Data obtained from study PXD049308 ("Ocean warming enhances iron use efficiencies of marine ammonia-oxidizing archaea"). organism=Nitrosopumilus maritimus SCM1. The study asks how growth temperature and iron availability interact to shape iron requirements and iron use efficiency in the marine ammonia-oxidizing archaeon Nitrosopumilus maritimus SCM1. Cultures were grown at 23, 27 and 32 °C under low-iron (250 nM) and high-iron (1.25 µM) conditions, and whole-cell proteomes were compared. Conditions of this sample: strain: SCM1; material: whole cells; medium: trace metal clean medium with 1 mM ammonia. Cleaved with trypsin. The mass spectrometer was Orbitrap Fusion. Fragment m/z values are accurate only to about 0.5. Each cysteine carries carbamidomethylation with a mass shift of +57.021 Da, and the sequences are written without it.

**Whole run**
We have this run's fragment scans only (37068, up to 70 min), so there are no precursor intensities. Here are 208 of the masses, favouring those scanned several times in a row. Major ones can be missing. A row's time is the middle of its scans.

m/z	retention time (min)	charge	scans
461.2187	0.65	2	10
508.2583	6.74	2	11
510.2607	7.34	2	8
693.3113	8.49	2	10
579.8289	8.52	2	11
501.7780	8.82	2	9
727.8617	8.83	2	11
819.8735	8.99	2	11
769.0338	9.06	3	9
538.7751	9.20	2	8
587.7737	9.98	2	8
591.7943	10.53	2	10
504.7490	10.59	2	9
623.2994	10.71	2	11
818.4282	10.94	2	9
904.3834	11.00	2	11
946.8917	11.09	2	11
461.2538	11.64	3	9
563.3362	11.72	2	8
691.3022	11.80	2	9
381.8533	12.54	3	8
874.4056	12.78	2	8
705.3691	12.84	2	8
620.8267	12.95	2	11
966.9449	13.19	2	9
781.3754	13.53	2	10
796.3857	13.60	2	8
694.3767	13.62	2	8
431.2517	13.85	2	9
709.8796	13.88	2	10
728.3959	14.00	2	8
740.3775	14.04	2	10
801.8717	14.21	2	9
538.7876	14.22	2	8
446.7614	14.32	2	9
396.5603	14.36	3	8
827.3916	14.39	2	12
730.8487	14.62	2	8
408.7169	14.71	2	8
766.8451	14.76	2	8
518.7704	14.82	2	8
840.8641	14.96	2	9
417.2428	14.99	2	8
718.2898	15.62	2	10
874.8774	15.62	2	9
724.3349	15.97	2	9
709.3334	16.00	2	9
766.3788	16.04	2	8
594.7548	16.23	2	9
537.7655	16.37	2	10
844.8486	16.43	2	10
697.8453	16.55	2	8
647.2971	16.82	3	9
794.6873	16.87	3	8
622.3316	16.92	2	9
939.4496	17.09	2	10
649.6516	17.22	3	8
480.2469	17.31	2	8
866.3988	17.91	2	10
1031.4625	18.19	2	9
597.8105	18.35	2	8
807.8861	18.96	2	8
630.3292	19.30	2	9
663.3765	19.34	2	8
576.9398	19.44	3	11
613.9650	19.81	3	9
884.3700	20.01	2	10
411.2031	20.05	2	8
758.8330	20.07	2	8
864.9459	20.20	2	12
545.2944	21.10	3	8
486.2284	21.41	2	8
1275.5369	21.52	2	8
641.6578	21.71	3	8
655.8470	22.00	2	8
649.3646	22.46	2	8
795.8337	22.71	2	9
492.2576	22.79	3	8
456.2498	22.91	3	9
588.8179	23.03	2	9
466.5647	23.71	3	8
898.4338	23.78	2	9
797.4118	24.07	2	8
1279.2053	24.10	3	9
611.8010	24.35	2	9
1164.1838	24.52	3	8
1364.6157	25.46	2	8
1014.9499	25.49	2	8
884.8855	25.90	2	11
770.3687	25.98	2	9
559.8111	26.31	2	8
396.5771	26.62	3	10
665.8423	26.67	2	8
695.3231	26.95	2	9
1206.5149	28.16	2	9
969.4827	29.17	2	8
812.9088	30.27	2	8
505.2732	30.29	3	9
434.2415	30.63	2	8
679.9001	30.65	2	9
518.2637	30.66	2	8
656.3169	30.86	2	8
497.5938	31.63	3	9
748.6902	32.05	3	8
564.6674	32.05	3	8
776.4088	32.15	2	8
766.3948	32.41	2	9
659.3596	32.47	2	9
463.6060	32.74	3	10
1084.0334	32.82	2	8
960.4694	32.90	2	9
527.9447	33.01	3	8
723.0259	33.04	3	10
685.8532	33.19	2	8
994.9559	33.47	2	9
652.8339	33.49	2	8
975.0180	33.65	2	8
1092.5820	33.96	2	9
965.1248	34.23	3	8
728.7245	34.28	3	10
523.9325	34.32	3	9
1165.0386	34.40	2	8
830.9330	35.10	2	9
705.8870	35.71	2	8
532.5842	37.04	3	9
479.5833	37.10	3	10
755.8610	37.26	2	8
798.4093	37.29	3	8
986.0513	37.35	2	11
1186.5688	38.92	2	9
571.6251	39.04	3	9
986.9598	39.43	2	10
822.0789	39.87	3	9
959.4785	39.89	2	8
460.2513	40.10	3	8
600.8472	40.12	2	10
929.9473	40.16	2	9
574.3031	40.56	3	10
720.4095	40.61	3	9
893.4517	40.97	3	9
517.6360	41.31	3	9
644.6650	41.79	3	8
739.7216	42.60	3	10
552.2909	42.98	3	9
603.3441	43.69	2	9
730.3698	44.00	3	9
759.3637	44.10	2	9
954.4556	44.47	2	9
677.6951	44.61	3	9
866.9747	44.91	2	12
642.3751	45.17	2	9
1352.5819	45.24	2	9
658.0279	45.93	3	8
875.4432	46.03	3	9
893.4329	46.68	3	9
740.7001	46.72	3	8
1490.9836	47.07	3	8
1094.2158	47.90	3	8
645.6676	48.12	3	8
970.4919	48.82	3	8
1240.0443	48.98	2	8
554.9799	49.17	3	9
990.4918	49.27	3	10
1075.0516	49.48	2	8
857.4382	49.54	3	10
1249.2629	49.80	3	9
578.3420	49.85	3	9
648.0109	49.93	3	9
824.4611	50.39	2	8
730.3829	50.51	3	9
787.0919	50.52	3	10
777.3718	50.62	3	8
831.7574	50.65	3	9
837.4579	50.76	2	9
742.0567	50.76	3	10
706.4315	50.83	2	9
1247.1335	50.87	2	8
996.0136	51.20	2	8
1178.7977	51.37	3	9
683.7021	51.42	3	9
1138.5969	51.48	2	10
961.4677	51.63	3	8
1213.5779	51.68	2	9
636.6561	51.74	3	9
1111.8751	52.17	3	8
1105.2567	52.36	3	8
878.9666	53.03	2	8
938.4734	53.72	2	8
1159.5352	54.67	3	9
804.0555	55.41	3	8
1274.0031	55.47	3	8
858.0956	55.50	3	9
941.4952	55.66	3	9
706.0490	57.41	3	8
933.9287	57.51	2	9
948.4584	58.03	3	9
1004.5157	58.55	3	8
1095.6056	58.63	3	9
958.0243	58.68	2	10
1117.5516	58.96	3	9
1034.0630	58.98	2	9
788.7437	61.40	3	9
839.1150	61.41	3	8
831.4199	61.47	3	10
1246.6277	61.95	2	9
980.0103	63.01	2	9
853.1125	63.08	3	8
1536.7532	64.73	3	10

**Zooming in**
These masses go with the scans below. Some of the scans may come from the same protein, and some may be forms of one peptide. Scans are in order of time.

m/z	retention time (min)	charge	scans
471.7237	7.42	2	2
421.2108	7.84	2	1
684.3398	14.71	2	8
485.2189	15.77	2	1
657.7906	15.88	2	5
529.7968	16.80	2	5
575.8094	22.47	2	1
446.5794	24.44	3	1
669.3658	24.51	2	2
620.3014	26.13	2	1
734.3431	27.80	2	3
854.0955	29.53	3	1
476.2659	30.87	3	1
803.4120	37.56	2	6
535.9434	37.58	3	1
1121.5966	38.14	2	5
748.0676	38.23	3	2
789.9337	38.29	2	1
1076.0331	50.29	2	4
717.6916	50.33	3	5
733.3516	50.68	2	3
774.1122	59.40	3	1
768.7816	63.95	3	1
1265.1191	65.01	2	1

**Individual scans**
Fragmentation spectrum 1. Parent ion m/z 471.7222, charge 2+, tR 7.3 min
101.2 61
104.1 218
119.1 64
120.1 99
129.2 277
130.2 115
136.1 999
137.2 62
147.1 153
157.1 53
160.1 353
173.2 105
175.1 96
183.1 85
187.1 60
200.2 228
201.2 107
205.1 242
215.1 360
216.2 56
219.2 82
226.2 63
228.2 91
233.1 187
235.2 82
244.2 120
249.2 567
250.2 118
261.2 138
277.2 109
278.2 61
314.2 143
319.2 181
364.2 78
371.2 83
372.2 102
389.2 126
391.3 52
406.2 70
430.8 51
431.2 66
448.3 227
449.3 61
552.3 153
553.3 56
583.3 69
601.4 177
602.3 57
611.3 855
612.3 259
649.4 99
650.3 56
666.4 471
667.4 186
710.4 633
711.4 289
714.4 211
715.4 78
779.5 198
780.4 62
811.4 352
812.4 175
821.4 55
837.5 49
Fragment assignments: 136.1 = imm. Y; 157.1 = y_1-H2O; 175.1 = y_1; 205.1 = a_2; 215.1 = b_2-H2O; 233.1 = b_2; 314.2 = b_3-H2O; 319.2 = y_3; 406.2 = y_7 2+; 431.2 = y_4-NH3; 448.3 = y_4; 449.3 = y_4 isotope; 611.3 = y_5; 612.3 = y_5 isotope; 710.4 = y_6; 811.4 = y_7; 812.4 = y_7 isotope
Peptide candidates:
1. MTVYESGR (confidence 0.99)
Protein: Glutamyl-tRNA(Gln) amidotransferase subunit D (gatD, A9A139)

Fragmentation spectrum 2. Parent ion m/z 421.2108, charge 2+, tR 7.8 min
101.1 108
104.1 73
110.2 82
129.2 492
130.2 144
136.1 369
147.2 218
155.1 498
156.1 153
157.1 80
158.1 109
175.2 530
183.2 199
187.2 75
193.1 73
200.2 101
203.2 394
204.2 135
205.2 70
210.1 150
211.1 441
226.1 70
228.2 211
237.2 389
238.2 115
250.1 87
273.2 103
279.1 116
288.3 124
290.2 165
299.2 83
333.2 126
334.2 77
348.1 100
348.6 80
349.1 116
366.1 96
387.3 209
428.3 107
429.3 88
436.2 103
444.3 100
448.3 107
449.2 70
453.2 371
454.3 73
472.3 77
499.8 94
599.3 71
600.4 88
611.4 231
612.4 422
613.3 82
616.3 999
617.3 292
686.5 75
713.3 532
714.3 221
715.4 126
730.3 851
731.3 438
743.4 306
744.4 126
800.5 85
Fragment assignments: 104.1 = imm. M; 129.2 = y_1-H2O; 136.1 = imm. Y; 147.2 = y_1; 203.2 = a_2; 228.2 = y_2-H2O; 333.2 = y_3; 366.1 = a_3; 448.3 = y_4; 611.4 = y_5
Peptide candidates:
1. VMYDSVK (confidence 0.90)
Protein: Glutamyl-tRNA(Gln) amidotransferase subunit D (gatD, A9A139)

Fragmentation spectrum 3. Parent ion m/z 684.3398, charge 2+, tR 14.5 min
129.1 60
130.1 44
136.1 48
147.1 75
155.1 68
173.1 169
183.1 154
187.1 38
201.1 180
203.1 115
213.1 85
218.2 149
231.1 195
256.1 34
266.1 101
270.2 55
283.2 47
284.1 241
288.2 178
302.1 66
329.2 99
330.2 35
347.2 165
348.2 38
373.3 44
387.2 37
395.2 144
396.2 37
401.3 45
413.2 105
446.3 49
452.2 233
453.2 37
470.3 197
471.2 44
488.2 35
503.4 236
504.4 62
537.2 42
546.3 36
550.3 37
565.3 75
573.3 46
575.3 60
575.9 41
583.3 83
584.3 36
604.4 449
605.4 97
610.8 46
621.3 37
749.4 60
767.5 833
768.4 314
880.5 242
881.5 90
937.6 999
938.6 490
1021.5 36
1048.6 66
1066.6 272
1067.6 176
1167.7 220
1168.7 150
Fragment assignments: 129.1 = y_1-H2O; 136.1 = imm. Y; 147.1 = y_1; 173.1 = a_2; 183.1 = b_2-H2O; 201.1 = b_2; 218.2 = y_2; 284.1 = b_3-H2O; 302.1 = b_3; 329.2 = y_3-H2O; 347.2 = y_3; 413.2 = b_4-H2O; 446.3 = y_4; 470.3 = b_5-H2O; 488.2 = b_5; 503.4 = y_5; 504.4 = y_5 isotope; 573.3 = a_6; 583.3 = b_6-H2O; 604.4 = y_6; 605.4 = y_6 isotope; 749.4 = y_7-H2O; 767.5 = y_7; 768.4 = y_7 isotope; 880.5 = y_8; 881.5 = y_8 isotope; 937.6 = y_9; 938.6 = y_9 isotope; 1021.5 = b_10; 1048.6 = y_10-H2O; 1066.6 = y_10; 1067.6 = y_10 isotope; 1167.7 = y_11; 1168.7 = y_11 isotope
Peptide candidates:
1. EATEGLYTGVEAK (confidence 0.99)
Protein: Isocitrate dehydrogenase (NAD(+)) (Nmar_1379, A9A2N6)

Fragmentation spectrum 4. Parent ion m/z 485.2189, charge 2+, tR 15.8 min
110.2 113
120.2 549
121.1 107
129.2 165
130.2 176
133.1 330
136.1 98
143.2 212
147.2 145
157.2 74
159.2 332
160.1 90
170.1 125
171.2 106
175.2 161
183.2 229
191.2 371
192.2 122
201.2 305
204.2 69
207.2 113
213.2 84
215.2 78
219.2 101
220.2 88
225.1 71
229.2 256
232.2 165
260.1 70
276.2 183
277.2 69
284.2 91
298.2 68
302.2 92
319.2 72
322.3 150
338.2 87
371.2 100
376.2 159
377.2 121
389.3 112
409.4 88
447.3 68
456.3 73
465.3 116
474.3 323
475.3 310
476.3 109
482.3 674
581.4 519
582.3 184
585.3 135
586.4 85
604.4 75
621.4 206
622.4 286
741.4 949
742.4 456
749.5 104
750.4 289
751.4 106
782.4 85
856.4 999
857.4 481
Fragment assignments: 120.2 = imm. F; 157.2 = y_1-H2O; 175.2 = y_1; 201.2 = a_2; 229.2 = b_2; 322.3 = y_2; 371.2 = b_3-H2O; 389.3 = b_3; 465.3 = y_3-NH3; 482.3 = y_3; 581.4 = y_4; 582.3 = y_4 isotope; 741.4 = y_5; 742.4 = y_5 isotope; 856.4 = y_6; 857.4 = y_6 isotope
Peptide candidates:
1. LDCVCFR (confidence 0.99)
Protein: Isocitrate dehydrogenase (NAD(+)) (Nmar_1379, A9A2N6)

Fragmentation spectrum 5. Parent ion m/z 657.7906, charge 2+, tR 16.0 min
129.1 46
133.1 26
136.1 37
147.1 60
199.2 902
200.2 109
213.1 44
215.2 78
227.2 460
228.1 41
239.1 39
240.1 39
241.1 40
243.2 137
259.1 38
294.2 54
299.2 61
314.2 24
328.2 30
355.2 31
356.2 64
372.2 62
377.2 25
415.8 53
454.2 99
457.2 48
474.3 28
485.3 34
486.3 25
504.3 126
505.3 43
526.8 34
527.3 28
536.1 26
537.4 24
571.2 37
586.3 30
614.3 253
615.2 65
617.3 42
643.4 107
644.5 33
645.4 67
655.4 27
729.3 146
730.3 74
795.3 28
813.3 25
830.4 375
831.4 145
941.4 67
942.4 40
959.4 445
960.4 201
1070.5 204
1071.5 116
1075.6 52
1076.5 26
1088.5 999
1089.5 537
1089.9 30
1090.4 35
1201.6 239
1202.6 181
Fragment assignments: 129.1 = y_1-H2O; 147.1 = y_1; 199.2 = a_2; 227.2 = b_2; 294.2 = y_2; 328.2 = a_3; 415.8 = y_6 2+; 454.2 = y_3; 485.3 = b_4; 586.3 = b_5; 614.3 = y_4; 615.2 = y_4 isotope; 729.3 = y_5; 730.3 = y_5 isotope; 813.3 = y_6-NH3; 830.4 = y_6; 831.4 = y_6 isotope; 941.4 = y_7-H2O; 959.4 = y_7; 960.4 = y_7 isotope; 1070.5 = y_8-H2O; 1088.5 = y_8; 1089.5 = y_8 isotope; 1201.6 = y_9; 1202.6 = y_9 isotope
Peptide candidates:
1. ILEETDCCFK (confidence 0.99)
Protein: Isocitrate dehydrogenase (NAD(+)) (Nmar_1379, A9A2N6)

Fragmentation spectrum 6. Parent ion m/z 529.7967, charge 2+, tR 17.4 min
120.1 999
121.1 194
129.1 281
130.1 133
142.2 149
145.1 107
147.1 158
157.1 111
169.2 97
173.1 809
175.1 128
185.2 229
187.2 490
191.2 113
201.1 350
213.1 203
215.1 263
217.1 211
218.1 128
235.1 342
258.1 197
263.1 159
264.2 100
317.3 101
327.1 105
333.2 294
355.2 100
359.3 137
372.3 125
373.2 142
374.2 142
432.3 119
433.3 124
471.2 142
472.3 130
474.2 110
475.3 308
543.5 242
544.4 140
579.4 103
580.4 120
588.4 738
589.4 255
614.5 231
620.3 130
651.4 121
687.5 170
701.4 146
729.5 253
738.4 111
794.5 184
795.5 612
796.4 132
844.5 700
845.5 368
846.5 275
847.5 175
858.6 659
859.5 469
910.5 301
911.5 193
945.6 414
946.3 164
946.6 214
Fragment assignments: 157.1 = y_1-H2O; 175.1 = y_1; 187.2 = a_2; 215.1 = b_2; 359.3 = y_3; 472.3 = y_4; 543.5 = y_5; 614.5 = y_6; 729.5 = y_7; 844.5 = y_8; 845.5 = y_8 isotope; 945.6 = y_9
Peptide candidates:
1. ITDDAAIAIR (confidence 0.90)
Protein: Isocitrate dehydrogenase (NAD(+)) (Nmar_1379, A9A2N6)

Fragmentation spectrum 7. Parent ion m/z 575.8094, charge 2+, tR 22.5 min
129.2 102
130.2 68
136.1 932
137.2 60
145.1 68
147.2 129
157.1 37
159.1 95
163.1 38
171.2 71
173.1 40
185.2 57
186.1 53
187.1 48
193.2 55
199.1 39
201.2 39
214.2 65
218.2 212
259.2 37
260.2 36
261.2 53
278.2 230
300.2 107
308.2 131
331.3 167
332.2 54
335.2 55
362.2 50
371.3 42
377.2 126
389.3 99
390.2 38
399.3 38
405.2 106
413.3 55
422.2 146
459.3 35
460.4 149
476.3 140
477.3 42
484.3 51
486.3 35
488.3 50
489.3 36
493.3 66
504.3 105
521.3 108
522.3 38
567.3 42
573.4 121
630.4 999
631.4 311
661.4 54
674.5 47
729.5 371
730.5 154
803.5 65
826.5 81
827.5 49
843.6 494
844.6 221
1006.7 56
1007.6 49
Fragment assignments: 129.2 = y_1-H2O; 136.1 = imm. Y; 145.1 = b_2; 147.2 = y_1; 201.2 = y_2-NH3; 218.2 = y_2; 308.2 = b_3; 331.3 = y_3; 405.2 = b_4-NH3; 422.2 = b_4; 460.4 = y_4; 493.3 = a_5; 504.3 = b_5-NH3; 521.3 = b_5; 522.3 = b_5 isotope; 573.4 = y_5; 630.4 = y_6; 631.4 = y_6 isotope; 729.5 = y_7; 730.5 = y_7 isotope; 803.5 = b_8-NH3; 826.5 = y_8-NH3; 827.5 = y_8-NH3 isotope; 843.6 = y_8; 844.6 = y_8 isotope; 1006.7 = y_9
Peptide candidates:
1. SGYNVGLEIAK (confidence 0.99)
Protein: Glutamyl-tRNA(Gln) amidotransferase subunit D (gatD, A9A139)

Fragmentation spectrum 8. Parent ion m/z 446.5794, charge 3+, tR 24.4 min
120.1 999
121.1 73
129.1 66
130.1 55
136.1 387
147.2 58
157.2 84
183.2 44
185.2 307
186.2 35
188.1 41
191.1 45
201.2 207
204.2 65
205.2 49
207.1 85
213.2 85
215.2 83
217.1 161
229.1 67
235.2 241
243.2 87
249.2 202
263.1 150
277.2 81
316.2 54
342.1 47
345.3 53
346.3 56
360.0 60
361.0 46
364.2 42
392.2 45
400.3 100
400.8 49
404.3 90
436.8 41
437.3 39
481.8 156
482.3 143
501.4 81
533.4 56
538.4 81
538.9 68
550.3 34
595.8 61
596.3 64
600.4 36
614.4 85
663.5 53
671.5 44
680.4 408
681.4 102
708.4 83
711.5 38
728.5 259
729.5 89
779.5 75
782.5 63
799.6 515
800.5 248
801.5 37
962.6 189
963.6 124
Fragment assignments: 120.1 = imm. F; 136.1 = imm. Y; 147.2 = y_1; 235.2 = a_2; 263.1 = b_2; 345.3 = y_3; 400.3 = y_7 2+; 481.8 = y_8 2+; 501.4 = y_4; 538.4 = y_9 2+; 614.4 = y_5; 711.5 = y_6-NH3; 728.5 = y_6; 729.5 = y_6 isotope; 782.5 = y_7-NH3; 799.6 = y_7; 800.5 = y_7 isotope; 962.6 = y_8; 963.6 = y_8 isotope
Peptide candidates:
1. FDLYANIRPTK (confidence 0.99)
Protein: Isocitrate dehydrogenase (NAD(+)) (Nmar_1379, A9A2N6)

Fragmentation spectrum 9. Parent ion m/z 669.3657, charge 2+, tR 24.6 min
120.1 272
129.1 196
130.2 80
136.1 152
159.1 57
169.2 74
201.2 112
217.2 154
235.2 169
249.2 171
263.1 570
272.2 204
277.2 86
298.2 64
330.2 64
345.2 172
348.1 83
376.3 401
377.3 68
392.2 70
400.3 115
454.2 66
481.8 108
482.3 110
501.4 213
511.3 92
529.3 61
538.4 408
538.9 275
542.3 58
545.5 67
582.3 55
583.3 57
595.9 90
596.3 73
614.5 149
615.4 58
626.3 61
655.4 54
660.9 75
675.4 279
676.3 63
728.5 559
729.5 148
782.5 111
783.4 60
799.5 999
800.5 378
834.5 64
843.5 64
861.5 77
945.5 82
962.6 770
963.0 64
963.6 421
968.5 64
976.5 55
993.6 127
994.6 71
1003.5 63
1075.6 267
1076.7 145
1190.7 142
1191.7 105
Same neutral mass as scan 8, in a different charge state and at about the same time. The peaks in common include that scan's y_4, y_5, y_6, y_7, y_7 2+, y_8, y_8 2+ and y_9 2+.
Fragment assignments: 129.1 = y_1-H2O; 136.1 = imm. Y; 235.2 = a_2; 263.1 = b_2; 345.2 = y_3; 348.1 = a_3; 376.3 = b_3; 377.3 = b_3 isotope; 400.3 = y_7 2+; 481.8 = y_8 2+; 501.4 = y_4; 511.3 = a_4; 538.4 = y_9 2+; 582.3 = a_5; 595.9 = y_10 2+; 614.5 = y_5; 615.4 = y_5 isotope; 728.5 = y_6; 729.5 = y_6 isotope; 782.5 = y_7-NH3; 783.4 = y_7-NH3 isotope; 799.5 = y_7; 800.5 = y_7 isotope; 945.5 = y_8-NH3; 962.6 = y_8; 976.5 = b_8-NH3; 993.6 = b_8; 994.6 = b_8 isotope; 1075.6 = y_9; 1076.7 = y_9 isotope; 1190.7 = y_10; 1191.7 = b_10
Peptide candidates:
1. FDLYANIRPTK (confidence 0.99)
Protein: Isocitrate dehydrogenase (NAD(+)) (Nmar_1379, A9A2N6)

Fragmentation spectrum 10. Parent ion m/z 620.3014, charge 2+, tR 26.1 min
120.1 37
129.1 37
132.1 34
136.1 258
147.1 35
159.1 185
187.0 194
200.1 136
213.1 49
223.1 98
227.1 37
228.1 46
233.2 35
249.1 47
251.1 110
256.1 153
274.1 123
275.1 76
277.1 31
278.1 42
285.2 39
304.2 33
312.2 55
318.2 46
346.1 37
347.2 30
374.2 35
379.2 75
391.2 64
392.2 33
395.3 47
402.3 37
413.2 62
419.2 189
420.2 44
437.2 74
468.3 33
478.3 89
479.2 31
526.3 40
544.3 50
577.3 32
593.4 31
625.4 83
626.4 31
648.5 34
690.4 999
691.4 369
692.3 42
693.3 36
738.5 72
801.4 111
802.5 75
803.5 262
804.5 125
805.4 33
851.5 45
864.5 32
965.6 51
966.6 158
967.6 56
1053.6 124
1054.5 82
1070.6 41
Fragment assignments: 129.1 = y_1-H2O; 136.1 = imm. Y; 147.1 = y_1; 159.1 = a_2; 187.0 = b_2; 256.1 = b_3-H2O; 274.1 = b_3; 278.1 = y_2; 379.2 = y_3; 402.3 = y_7 2+; 419.2 = b_4-H2O; 437.2 = b_4; 478.3 = y_4; 479.2 = y_4 isotope; 593.4 = y_5; 690.4 = y_6; 691.4 = y_6 isotope; 803.5 = y_7; 804.5 = y_7 isotope; 966.6 = y_8; 967.6 = y_8 isotope; 1053.6 = y_9; 1054.5 = y_9 isotope
Peptide candidates:
1. DASYIPDVTMK (confidence 0.99)
Protein: Isocitrate dehydrogenase (NAD(+)) (Nmar_1379, A9A2N6)

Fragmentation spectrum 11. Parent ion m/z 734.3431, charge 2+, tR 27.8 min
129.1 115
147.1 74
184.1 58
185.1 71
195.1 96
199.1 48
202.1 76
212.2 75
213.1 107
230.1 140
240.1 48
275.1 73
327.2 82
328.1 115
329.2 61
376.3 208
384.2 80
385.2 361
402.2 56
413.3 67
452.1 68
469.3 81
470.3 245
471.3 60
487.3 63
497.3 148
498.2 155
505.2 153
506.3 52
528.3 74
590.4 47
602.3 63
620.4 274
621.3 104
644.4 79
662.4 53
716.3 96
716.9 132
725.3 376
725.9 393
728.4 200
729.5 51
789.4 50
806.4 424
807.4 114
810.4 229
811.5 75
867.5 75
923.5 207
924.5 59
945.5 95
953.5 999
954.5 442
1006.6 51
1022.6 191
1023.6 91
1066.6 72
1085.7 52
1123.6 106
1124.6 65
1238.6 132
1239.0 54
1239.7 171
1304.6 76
Fragment assignments: 129.1 = y_1-H2O; 147.1 = y_1; 202.1 = a_2; 212.2 = b_2-H2O; 213.1 = b_2-NH3; 230.1 = b_2; 275.1 = y_2; 327.2 = b_3-H2O; 328.1 = b_3-NH3; 376.3 = y_3; 384.2 = b_4-H2O; 385.2 = b_4-NH3; 402.2 = b_4; 497.3 = b_5-H2O; 498.2 = b_5-NH3; 505.2 = y_4; 506.3 = y_4 isotope; 602.3 = y_5-H2O; 620.4 = y_5; 621.3 = y_5 isotope; 644.4 = b_6-H2O; 662.4 = b_6; 725.3 = precursor-H2O 2+; 789.4 = y_6-NH3; 806.4 = y_6; 807.4 = y_6 isotope; 945.5 = b_8-H2O; 953.5 = y_7; 954.5 = y_7 isotope; 1066.6 = y_8; 1123.6 = y_9; 1124.6 = y_9 isotope; 1238.6 = y_10; 1304.6 = b_11-NH3
Peptide candidates:
1. QTDGIFWDETQK (confidence 0.99)
Protein: Isocitrate dehydrogenase (NAD(+)) (Nmar_1379, A9A2N6)

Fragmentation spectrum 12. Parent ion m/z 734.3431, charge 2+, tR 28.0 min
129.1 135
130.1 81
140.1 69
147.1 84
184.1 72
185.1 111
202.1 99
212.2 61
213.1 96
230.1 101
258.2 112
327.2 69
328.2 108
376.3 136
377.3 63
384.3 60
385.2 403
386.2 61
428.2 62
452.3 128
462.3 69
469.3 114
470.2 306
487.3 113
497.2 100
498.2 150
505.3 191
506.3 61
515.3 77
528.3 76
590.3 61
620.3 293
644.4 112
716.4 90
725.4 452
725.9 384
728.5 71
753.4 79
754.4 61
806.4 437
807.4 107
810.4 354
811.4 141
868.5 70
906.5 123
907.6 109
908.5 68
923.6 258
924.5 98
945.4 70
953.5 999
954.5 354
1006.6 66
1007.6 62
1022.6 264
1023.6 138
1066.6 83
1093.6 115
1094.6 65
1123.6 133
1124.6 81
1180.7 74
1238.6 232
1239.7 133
The same precursor as scan 11 and at about the same time. Recurring here: that scan's y_3, y_4, y_5, y_6, y_7, y_8, y_9 and y_10.
Fragment assignments: 129.1 = y_1-H2O; 147.1 = y_1; 202.1 = a_2; 212.2 = b_2-H2O; 213.1 = b_2-NH3; 230.1 = b_2; 258.2 = y_2-NH3; 327.2 = b_3-H2O; 328.2 = b_3-NH3; 376.3 = y_3; 384.3 = b_4-H2O; 385.2 = b_4-NH3; 386.2 = b_4-NH3 isotope; 487.3 = a_5 or y_4-H2O; 497.2 = b_5-H2O; 498.2 = b_5-NH3; 505.3 = y_4; 506.3 = y_4 isotope; 515.3 = b_5; 620.3 = y_5; 644.4 = b_6-H2O; 725.4 = precursor-H2O 2+; 806.4 = y_6; 807.4 = y_6 isotope; 945.4 = b_8-H2O; 953.5 = y_7; 954.5 = y_7 isotope; 1066.6 = y_8; 1123.6 = y_9; 1124.6 = y_9 isotope; 1238.6 = y_10; 1239.7 = y_10 isotope
Peptide candidates:
1. QTDGIFWDETQK (confidence 0.99)
Protein: Isocitrate dehydrogenase (NAD(+)) (Nmar_1379, A9A2N6)

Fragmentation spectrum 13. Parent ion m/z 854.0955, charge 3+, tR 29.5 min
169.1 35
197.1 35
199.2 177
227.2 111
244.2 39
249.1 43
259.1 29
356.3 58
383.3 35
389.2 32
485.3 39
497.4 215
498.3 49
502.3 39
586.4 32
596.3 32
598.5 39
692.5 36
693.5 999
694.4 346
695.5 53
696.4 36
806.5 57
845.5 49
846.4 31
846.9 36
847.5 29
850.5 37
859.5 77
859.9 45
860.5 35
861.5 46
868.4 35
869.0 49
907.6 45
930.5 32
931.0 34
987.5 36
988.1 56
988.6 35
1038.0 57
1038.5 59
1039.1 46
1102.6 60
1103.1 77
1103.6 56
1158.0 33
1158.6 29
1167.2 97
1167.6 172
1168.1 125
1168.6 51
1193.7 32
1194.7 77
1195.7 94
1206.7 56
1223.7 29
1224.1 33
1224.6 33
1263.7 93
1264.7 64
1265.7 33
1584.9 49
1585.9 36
Fragment assignments: 199.2 = a_2; 227.2 = b_2; 249.1 = y_5 2+; 356.3 = b_3; 383.3 = y_4-NH3; 485.3 = b_4; 497.4 = y_5; 498.3 = y_5 isotope; 586.4 = b_5; 596.3 = y_6; 693.5 = y_7; 694.4 = y_7 isotope; 806.5 = y_8; 861.5 = b_7; 868.4 = b_15-H2O 2+; 907.6 = y_9; 987.5 = y_18 2+; 1038.0 = y_19 2+; 1102.6 = y_20 2+; 1167.2 = y_21 2+; 1206.7 = y_12; 1223.7 = y_22 2+; 1263.7 = y_13; 1264.7 = y_13 isotope
Peptide candidates:
1. ILEETDCCFKGPTTTIPVPGAPR as its M+1 isotope (confidence 0.99)
Protein: Isocitrate dehydrogenase (NAD(+)) (Nmar_1379, A9A2N6)

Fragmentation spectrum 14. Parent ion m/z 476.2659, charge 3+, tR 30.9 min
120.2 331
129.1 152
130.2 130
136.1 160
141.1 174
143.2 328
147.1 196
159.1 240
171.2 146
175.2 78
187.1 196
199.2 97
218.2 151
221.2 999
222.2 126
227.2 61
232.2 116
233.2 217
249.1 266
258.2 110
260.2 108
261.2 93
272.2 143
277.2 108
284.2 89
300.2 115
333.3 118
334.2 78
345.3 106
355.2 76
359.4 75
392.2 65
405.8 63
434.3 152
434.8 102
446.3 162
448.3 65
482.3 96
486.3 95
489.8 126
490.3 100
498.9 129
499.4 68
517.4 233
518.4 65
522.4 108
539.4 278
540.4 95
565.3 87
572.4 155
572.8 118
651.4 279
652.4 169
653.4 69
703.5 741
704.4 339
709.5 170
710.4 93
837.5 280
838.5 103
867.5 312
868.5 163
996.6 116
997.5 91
Fragment assignments: 120.2 = imm. F; 143.2 = a_2; 171.2 = b_2; 175.2 = y_1; 232.2 = y_2; 284.2 = b_3; 345.3 = y_3; 355.2 = y_7 2+; 405.8 = y_8 2+; 434.3 = y_9 2+; 482.3 = y_4; 498.9 = y_10 2+; 522.4 = y_5-NH3; 539.4 = y_5; 540.4 = y_5 isotope; 572.4 = y_11 2+; 709.5 = y_7; 710.4 = y_7 isotope; 867.5 = y_9; 868.5 = y_9 isotope; 996.6 = y_10; 997.5 = y_10 isotope
Peptide candidates:
1. GIIFEGTGLGHIGR (confidence 0.99)
Protein: Glutamyl-tRNA(Gln) amidotransferase subunit D (gatD, A9A139)

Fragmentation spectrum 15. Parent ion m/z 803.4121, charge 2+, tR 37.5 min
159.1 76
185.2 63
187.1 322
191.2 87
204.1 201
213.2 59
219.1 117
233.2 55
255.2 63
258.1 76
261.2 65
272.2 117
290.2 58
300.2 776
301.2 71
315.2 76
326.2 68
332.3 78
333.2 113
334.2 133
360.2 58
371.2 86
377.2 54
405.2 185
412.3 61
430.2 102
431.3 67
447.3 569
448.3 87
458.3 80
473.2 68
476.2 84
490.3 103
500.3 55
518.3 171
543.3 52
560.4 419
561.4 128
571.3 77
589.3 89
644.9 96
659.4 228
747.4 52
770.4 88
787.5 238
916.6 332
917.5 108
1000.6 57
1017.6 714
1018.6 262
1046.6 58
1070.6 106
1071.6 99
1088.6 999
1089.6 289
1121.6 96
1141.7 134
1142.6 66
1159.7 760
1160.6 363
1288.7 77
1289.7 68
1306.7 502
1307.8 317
Fragment assignments: 159.1 = a_2; 187.1 = b_2; 204.1 = y_2; 272.2 = a_3; 300.2 = b_3; 315.2 = y_3-H2O; 333.2 = y_3; 430.2 = y_4-NH3 or b_4-NH3; 447.3 = y_4 or b_4; 490.3 = a_5; 500.3 = b_5-H2O; 518.3 = b_5; 543.3 = y_5-NH3; 560.4 = y_5; 571.3 = b_6-H2O; 589.3 = b_6; 644.9 = y_12-H2O 2+; 659.4 = y_6; 770.4 = y_7-NH3; 787.5 = y_7; 916.6 = y_8; 917.5 = y_8 isotope; 1000.6 = y_9-NH3; 1017.6 = y_9; 1018.6 = y_9 isotope; 1046.6 = b_10; 1070.6 = y_10-H2O; 1088.6 = y_10; 1089.6 = y_10 isotope; 1141.7 = b_11-H2O or y_11-H2O; 1159.7 = y_11; 1160.6 = y_11 isotope; 1288.7 = y_12-H2O; 1306.7 = y_12; 1307.8 = y_12 isotope
Peptide candidates:
1. DAIFAATEQVINEGK (confidence 0.99)
Protein: Isocitrate dehydrogenase (NAD(+)) (Nmar_1379, A9A2N6)

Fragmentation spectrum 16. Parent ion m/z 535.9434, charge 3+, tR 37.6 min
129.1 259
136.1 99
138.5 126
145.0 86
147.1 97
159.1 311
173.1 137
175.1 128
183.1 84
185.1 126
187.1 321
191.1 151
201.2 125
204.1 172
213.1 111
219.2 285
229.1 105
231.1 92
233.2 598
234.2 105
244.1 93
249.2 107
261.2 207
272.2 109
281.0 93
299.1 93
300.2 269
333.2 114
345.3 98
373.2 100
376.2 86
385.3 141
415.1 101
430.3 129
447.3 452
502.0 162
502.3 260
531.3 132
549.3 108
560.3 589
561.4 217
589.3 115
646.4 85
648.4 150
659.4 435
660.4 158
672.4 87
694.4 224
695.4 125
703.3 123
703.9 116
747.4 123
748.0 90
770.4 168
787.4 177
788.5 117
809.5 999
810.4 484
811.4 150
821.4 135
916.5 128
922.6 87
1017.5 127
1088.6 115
The same neutral mass as scan 15, in a different charge state and at about the same time. The peaks in common include scan 15's y_2, y_3, y_5, y_6, y_7, y_8, y_9 and y_10.
Fragment assignments: 147.1 = y_1; 159.1 = a_2; 187.1 = b_2; 204.1 = y_2; 272.2 = a_3; 300.2 = b_3; 333.2 = y_3; 447.3 = y_4 or b_4; 560.3 = y_5; 561.4 = y_5 isotope; 589.3 = b_6; 659.4 = y_6; 660.4 = y_6 isotope; 672.4 = b_7-H2O; 770.4 = y_7-NH3; 787.4 = y_7; 788.5 = y_7 isotope; 916.5 = y_8; 1017.5 = y_9; 1088.6 = y_10
Peptide candidates:
1. DAIFAATEQVINEGK (confidence 0.99)
Protein: Isocitrate dehydrogenase (NAD(+)) (Nmar_1379, A9A2N6)

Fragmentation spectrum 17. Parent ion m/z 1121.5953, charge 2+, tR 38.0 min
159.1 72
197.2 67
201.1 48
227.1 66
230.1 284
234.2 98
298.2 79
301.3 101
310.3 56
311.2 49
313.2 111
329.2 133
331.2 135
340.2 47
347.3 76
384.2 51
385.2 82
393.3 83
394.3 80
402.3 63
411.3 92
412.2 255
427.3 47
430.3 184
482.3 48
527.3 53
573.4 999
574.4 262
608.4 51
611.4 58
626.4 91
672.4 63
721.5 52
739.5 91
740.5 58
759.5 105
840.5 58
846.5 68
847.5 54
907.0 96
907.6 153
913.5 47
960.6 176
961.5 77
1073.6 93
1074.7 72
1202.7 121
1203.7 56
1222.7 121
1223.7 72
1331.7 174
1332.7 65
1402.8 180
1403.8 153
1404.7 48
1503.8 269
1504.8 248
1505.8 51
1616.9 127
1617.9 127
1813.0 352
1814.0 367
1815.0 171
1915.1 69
Fragment assignments: 159.1 = b_2; 230.1 = b_3; 234.2 = y_2; 301.3 = a_4; 329.2 = b_4; 347.3 = y_3; 402.3 = a_5; 412.2 = b_5-H2O; 430.3 = b_5; 527.3 = b_6; 573.4 = y_5; 574.4 = y_5 isotope; 608.4 = b_7-H2O; 626.4 = b_7; 672.4 = y_6; 721.5 = b_8-H2O; 739.5 = b_8; 759.5 = y_7; 840.5 = b_9; 846.5 = y_8; 907.0 = y_17 2+; 960.6 = y_9; 961.5 = y_9 isotope; 1073.6 = y_10; 1074.7 = y_10 isotope; 1202.7 = y_11; 1203.7 = y_11 isotope; 1331.7 = y_12; 1332.7 = y_12 isotope; 1402.8 = y_13; 1403.8 = y_13 isotope; 1503.8 = y_14; 1504.8 = y_14 isotope; 1616.9 = y_15; 1617.9 = y_15 isotope; 1813.0 = y_17; 1814.0 = y_17 isotope
Peptide candidates:
1. TGAVTPVLTAEELNSSVPELSK (confidence 0.99)
Protein: Glutamyl-tRNA(Gln) amidotransferase subunit D (gatD, A9A139)

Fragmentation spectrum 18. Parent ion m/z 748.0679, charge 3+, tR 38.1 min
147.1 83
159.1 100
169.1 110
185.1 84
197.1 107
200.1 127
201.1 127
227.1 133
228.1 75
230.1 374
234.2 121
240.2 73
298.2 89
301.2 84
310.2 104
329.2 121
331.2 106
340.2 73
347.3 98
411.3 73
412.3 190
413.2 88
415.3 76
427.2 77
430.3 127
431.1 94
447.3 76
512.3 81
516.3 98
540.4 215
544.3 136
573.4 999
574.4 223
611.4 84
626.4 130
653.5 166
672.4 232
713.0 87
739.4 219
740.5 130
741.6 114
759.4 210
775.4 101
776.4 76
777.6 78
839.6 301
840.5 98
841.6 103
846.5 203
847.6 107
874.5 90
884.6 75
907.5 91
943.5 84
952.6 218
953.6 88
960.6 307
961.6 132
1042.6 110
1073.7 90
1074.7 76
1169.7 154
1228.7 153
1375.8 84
Same neutral mass as scan 17, at another charge and at about the same time. Shared peaks include scan 17's y_2, y_3, y_5, y_6, y_7, y_8, y_9 and y_10.
Fragment assignments: 147.1 = y_1; 159.1 = b_2; 230.1 = b_3; 234.2 = y_2; 301.2 = a_4; 329.2 = b_4; 347.3 = y_3; 430.3 = b_5; 573.4 = y_5; 574.4 = y_5 isotope; 626.4 = b_7; 672.4 = y_6; 739.4 = b_8; 740.5 = b_8 isotope; 759.4 = y_7; 846.5 = y_8; 847.6 = y_8 isotope; 960.6 = y_9; 961.6 = y_9 isotope; 1042.6 = y_20 2+; 1073.7 = y_10; 1074.7 = y_10 isotope; 1169.7 = b_12
Peptide candidates:
1. TGAVTPVLTAEELNSSVPELSK (confidence 0.99)
Protein: Glutamyl-tRNA(Gln) amidotransferase subunit D (gatD, A9A139)

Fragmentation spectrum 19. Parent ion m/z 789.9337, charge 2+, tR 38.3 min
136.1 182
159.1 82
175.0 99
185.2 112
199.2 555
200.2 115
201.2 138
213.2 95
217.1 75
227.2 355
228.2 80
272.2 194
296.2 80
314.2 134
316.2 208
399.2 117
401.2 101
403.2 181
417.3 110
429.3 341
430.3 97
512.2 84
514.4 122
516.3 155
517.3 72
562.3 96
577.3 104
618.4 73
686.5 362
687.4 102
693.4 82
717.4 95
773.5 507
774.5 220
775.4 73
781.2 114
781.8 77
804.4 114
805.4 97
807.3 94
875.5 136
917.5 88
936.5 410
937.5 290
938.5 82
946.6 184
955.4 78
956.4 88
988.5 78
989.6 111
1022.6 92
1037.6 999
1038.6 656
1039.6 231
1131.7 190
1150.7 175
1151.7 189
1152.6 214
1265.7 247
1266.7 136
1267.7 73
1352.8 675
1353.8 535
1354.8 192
Fragment assignments: 136.1 = imm. Y; 175.0 = y_1; 199.2 = a_2; 227.2 = b_2; 272.2 = y_2; 296.2 = b_3-H2O; 314.2 = b_3; 401.2 = a_4; 403.2 = y_3; 429.3 = b_4; 430.3 = b_4 isotope; 514.4 = a_5; 516.3 = y_4; 517.3 = y_4 isotope; 686.5 = y_6; 687.4 = y_6 isotope; 773.5 = y_7; 774.5 = y_7 isotope; 781.2 = precursor-H2O 2+; 875.5 = b_8-H2O; 936.5 = y_8; 937.5 = y_8 isotope; 1037.6 = y_9; 1038.6 = y_9 isotope; 1150.7 = y_10; 1265.7 = y_11; 1266.7 = y_11 isotope; 1352.8 = y_12; 1353.8 = y_12 isotope
Peptide candidates:
1. ILSDITYSGIIMPR (confidence 0.99)
Protein: Glutamyl-tRNA(Gln) amidotransferase subunit D (gatD, A9A139)

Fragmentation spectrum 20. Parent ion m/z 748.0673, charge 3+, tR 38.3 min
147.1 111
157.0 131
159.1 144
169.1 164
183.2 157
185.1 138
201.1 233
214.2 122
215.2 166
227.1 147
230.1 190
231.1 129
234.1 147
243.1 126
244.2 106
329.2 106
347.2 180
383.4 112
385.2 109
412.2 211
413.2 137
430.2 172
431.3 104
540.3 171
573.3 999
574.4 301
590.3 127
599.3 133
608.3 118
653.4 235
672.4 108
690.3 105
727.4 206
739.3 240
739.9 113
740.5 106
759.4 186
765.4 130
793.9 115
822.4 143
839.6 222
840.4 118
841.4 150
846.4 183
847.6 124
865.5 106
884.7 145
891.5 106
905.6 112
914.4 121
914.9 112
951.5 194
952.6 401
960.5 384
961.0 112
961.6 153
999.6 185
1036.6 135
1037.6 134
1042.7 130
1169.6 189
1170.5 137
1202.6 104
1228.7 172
The same precursor as scan 18 and at about the same time. Shared peaks include scan 18's y_2, y_3, y_5, y_6, y_7, y_8, y_9 and y_20 2+.
Fragment assignments: 147.1 = y_1; 159.1 = b_2; 230.1 = b_3; 234.1 = y_2; 329.2 = b_4 or y_3-H2O; 347.2 = y_3; 412.2 = b_5-H2O; 430.2 = b_5; 573.3 = y_5; 574.4 = y_5 isotope; 608.3 = b_7-H2O; 672.4 = y_6; 739.3 = b_8; 759.4 = y_7; 822.4 = b_9-H2O; 846.4 = y_8; 847.6 = y_8 isotope; 960.5 = y_9; 1042.7 = y_20 2+; 1169.6 = b_12; 1170.5 = b_12 isotope; 1202.6 = y_11
Peptide candidates:
1. TGAVTPVLTAEELNSSVPELSK (confidence 0.99)
Protein: Glutamyl-tRNA(Gln) amidotransferase subunit D (gatD, A9A139)

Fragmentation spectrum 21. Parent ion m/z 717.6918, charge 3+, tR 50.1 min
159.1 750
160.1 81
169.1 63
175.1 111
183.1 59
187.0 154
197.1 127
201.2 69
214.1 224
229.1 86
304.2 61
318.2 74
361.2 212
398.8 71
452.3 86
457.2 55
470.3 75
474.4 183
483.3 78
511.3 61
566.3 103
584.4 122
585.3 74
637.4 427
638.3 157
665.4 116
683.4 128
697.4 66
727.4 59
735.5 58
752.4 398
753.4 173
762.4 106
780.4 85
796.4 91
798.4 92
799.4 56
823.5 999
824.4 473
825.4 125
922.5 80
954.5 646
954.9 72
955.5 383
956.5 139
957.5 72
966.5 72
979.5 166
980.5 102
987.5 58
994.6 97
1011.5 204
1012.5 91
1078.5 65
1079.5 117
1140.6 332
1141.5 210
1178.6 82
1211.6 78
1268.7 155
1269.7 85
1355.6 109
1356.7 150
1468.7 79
Fragment assignments: 159.1 = imm. W; 175.1 = y_1; 197.1 = b_2-NH3; 214.1 = b_2; 304.2 = y_2; 361.2 = y_3; 398.8 = b_8 2+; 457.2 = y_4-NH3; 474.4 = y_4; 483.3 = b_5; 566.3 = b_6-H2O; 584.4 = b_6; 637.4 = y_5; 638.3 = y_5 isotope; 683.4 = b_7; 752.4 = y_6; 753.4 = y_6 isotope; 796.4 = b_8; 823.5 = y_7; 824.4 = y_7 isotope; 922.5 = b_10-H2O; 954.5 = y_8; 994.6 = b_11-NH3; 1011.5 = b_11; 1012.5 = b_11 isotope; 1140.6 = y_9; 1141.5 = y_9 isotope; 1211.6 = y_10; 1268.7 = y_11; 1269.7 = y_11 isotope; 1355.6 = y_12; 1468.7 = y_13
Peptide candidates:
1. VNPTATVLSGAWMADYLGER (confidence 0.99)
Protein: Isocitrate dehydrogenase (NAD(+)) (Nmar_1379, A9A2N6)

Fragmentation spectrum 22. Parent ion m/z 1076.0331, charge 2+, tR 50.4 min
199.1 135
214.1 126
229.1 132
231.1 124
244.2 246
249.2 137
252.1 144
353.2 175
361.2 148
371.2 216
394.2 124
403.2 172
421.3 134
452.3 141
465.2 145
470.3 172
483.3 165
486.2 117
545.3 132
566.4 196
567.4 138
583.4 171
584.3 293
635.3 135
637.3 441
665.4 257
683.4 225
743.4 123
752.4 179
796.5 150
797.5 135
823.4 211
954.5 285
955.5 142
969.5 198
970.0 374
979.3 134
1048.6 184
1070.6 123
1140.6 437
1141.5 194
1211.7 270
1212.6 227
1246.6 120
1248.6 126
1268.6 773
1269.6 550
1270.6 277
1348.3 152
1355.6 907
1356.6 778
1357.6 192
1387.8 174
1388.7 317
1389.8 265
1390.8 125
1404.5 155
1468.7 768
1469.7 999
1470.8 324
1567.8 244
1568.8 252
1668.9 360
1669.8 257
The same neutral mass as scan 21, in a different charge state and at about the same time. The peaks in common include that scan's y_6, y_7, y_8, y_9, y_10, y_11, y_12 and y_13.
Fragment assignments: 214.1 = b_2; 361.2 = y_3; 394.2 = b_4-H2O; 465.2 = b_5-H2O; 483.3 = b_5; 566.4 = b_6-H2O; 584.3 = b_6; 637.3 = y_5; 665.4 = b_7-H2O; 683.4 = b_7; 752.4 = y_6; 796.5 = b_8; 823.4 = y_7; 954.5 = y_8; 955.5 = y_8 isotope; 970.0 = y_18 2+; 1140.6 = y_9; 1141.5 = y_9 isotope; 1211.7 = y_10; 1212.6 = y_10 isotope; 1268.6 = y_11; 1269.6 = y_11 isotope; 1355.6 = y_12; 1356.6 = y_12 isotope; 1468.7 = y_13; 1567.8 = y_14; 1568.8 = y_14 isotope; 1668.9 = y_15; 1669.8 = y_15 isotope
Peptide candidates:
1. VNPTATVLSGAWMADYLGER (confidence 0.99)
Protein: Isocitrate dehydrogenase (NAD(+)) (Nmar_1379, A9A2N6)

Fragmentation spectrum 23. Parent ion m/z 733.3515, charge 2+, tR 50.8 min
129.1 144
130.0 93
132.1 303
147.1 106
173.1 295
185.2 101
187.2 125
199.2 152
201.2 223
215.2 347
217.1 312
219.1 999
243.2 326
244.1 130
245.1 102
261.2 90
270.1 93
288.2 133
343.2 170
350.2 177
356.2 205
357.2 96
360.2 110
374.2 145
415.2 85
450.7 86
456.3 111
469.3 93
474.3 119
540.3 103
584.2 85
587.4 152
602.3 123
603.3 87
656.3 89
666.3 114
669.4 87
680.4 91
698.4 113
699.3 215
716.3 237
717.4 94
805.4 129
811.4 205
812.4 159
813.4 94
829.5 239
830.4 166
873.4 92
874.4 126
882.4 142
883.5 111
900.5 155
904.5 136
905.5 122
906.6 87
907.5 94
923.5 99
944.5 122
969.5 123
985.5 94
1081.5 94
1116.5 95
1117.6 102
Fragment assignments: 132.1 = y_1; 201.2 = y_2-H2O; 215.2 = a_2; 219.1 = y_2; 243.2 = b_2; 350.2 = y_3; 356.2 = b_3-H2O; 374.2 = b_3; 469.3 = b_4-H2O; 602.3 = b_5; 698.4 = b_6-H2O; 699.3 = b_6-NH3; 716.3 = b_6; 717.4 = b_6 isotope; 811.4 = b_7-H2O; 829.5 = b_7; 882.4 = b_8-H2O; 900.5 = b_8; 969.5 = b_9-H2O; 1116.5 = b_10
Peptide candidates:
1. EIMLDNIASEMSI (confidence 0.99)
Protein: Glutamyl-tRNA(Gln) amidotransferase subunit D (gatD, A9A139)

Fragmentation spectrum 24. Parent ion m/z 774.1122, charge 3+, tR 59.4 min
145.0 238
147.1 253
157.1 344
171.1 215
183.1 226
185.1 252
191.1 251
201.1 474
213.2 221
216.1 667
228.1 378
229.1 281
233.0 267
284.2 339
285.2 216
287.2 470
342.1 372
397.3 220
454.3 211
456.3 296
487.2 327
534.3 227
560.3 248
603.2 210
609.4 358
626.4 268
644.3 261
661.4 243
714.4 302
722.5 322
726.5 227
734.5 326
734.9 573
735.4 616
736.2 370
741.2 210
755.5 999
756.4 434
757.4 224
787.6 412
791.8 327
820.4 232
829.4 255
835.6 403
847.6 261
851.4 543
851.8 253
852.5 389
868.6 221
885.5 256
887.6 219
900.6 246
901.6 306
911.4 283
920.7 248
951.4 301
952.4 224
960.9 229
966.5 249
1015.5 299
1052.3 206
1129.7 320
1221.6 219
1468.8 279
Fragment assignments: 147.1 = y_1; 201.1 = a_2; 228.1 = y_2-H2O; 342.1 = b_3; 456.3 = b_4; 626.4 = b_6; 644.3 = b_12-H2O 2+; 734.9 = y_13 2+; 755.5 = y_7; 756.4 = y_7 isotope; 791.8 = y_14 2+; 868.6 = y_8; 887.6 = b_16-H2O 2+; 1015.5 = y_9; 1129.7 = y_10; 1468.8 = y_13
Peptide candidates:
1. DLLNLGIIPLENM(+15.99)LPEVALVK (confidence 0.99)
Protein: Glutamyl-tRNA(Gln) amidotransferase subunit D (gatD, A9A139)

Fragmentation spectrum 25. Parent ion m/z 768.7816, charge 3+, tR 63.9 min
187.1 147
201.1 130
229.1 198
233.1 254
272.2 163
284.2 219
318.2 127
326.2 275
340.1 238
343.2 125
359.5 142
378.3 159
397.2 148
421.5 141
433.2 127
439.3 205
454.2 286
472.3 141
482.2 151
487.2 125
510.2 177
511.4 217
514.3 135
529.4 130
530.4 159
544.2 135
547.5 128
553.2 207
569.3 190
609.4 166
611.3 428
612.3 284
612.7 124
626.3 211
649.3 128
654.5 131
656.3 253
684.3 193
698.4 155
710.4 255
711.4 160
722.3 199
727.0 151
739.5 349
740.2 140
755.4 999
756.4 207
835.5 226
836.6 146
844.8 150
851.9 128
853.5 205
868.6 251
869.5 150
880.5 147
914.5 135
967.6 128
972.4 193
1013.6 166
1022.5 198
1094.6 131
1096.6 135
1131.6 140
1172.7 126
Compared with scan 24, this peptide measures about 15.99 Da lighter. The peaks in common include that scan's b_6 and y_7. Shifted by that mass, divided by the ion's charge: that scan's y_13 2+ to 727.0.
Fragment assignments: 201.1 = a_2; 229.1 = b_2; 378.3 = y_7 2+; 529.4 = y_5; 569.3 = b_5; 626.3 = b_6; 727.0 = y_13 2+; 739.5 = b_7; 755.4 = y_7; 756.4 = y_7 isotope; 835.5 = b_8-NH3; 836.6 = b_8-NH3 isotope; 868.6 = y_16 2+ or y_8; 1096.6 = y_10-NH3
Peptide candidates:
1. DLLNLGIIPLENMLPEVALVK (confidence 0.90)
Protein: Glutamyl-tRNA(Gln) amidotransferase subunit D (gatD, A9A139)

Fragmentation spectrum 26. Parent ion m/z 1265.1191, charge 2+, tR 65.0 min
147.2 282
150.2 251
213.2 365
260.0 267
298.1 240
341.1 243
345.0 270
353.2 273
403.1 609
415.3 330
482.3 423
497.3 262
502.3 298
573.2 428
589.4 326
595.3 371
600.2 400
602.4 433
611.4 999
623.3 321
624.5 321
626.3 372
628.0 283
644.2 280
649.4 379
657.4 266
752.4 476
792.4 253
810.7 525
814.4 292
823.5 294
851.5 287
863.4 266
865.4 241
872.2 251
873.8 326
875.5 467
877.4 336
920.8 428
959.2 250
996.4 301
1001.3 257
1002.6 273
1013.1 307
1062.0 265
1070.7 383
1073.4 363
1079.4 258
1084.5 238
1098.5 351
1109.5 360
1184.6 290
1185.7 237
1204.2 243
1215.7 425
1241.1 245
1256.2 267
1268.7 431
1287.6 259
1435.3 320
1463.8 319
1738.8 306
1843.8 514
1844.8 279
Fragment assignments: 147.2 = y_1; 482.3 = y_4; 573.2 = b_5; 595.3 = y_5; 865.4 = y_16 2+; 877.4 = y_8-NH3; 1073.4 = b_11; 1109.5 = y_10-NH3; 1256.2 = precursor-H2O 2+; 1843.8 = y_18; 1844.8 = y_18 isotope
Peptide candidates:
1. AVTWDIGGDASTTQMTDAIITYAK (confidence 0.90)
Protein: Isocitrate dehydrogenase (NAD(+)) (Nmar_1379, A9A2N6)

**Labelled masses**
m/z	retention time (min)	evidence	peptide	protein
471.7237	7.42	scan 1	MTVYESGR	gatD
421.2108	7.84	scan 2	VMYDSVK	gatD
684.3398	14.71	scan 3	EATEGLYTGVEAK	Isocitrate dehydrogenase (NAD(+)) (A9A2N6)
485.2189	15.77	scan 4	LDCVCFR	Isocitrate dehydrogenase (NAD(+)) (A9A2N6)
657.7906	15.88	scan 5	ILEETDCCFK	Isocitrate dehydrogenase (NAD(+)) (A9A2N6)
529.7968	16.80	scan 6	ITDDAAIAIR	Isocitrate dehydrogenase (NAD(+)) (A9A2N6)
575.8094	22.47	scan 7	SGYNVGLEIAK	gatD
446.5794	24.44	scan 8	FDLYANIRPTK	Isocitrate dehydrogenase (NAD(+)) (A9A2N6)
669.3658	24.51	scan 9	FDLYANIRPTK	Isocitrate dehydrogenase (NAD(+)) (A9A2N6)
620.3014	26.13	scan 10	DASYIPDVTMK	Isocitrate dehydrogenase (NAD(+)) (A9A2N6)
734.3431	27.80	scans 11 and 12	QTDGIFWDETQK	Isocitrate dehydrogenase (NAD(+)) (A9A2N6)
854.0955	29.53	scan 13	ILEETDCCFKGPTTTIPVPGAPR as its M+1 isotope	Isocitrate dehydrogenase (NAD(+)) (A9A2N6)
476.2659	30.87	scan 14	GIIFEGTGLGHIGR	gatD
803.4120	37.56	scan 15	DAIFAATEQVINEGK	Isocitrate dehydrogenase (NAD(+)) (A9A2N6)
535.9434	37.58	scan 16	DAIFAATEQVINEGK	Isocitrate dehydrogenase (NAD(+)) (A9A2N6)
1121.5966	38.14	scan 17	TGAVTPVLTAEELNSSVPELSK	gatD
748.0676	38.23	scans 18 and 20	TGAVTPVLTAEELNSSVPELSK	gatD
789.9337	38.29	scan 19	ILSDITYSGIIMPR	gatD
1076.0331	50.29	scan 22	VNPTATVLSGAWMADYLGER	Isocitrate dehydrogenase (NAD(+)) (A9A2N6)
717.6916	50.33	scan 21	VNPTATVLSGAWMADYLGER	Isocitrate dehydrogenase (NAD(+)) (A9A2N6)
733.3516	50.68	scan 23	EIMLDNIASEMSI	gatD
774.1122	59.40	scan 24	DLLNLGIIPLENM(+15.99)LPEVALVK	gatD
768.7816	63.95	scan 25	DLLNLGIIPLENMLPEVALVK	gatD
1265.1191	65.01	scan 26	AVTWDIGGDASTTQMTDAIITYAK	Isocitrate dehydrogenase (NAD(+)) (A9A2N6)

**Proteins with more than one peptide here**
- Scans 1, 2, 7, 14, 17, 18, 19, 20, 23, 24 and 25: 8 peptides of Glutamyl-tRNA(Gln) amidotransferase subunit D (gatD, A9A139). These scans cover residues 28-41, 56-66, 112-133, 331-351, 373-401 and 417-429 of its 429 residues.
- Scans 3, 4, 5, 6, 8, 9, 10, 11, 12, 13, 15, 16, 21, 22 and 26: 11 peptides of Isocitrate dehydrogenase (NAD(+)) (Nmar_1379, A9A2N6). These scans cover residues 51-84, 94-104, 115-144, 181-192, 277-296 and 300-338 of its 343 residues.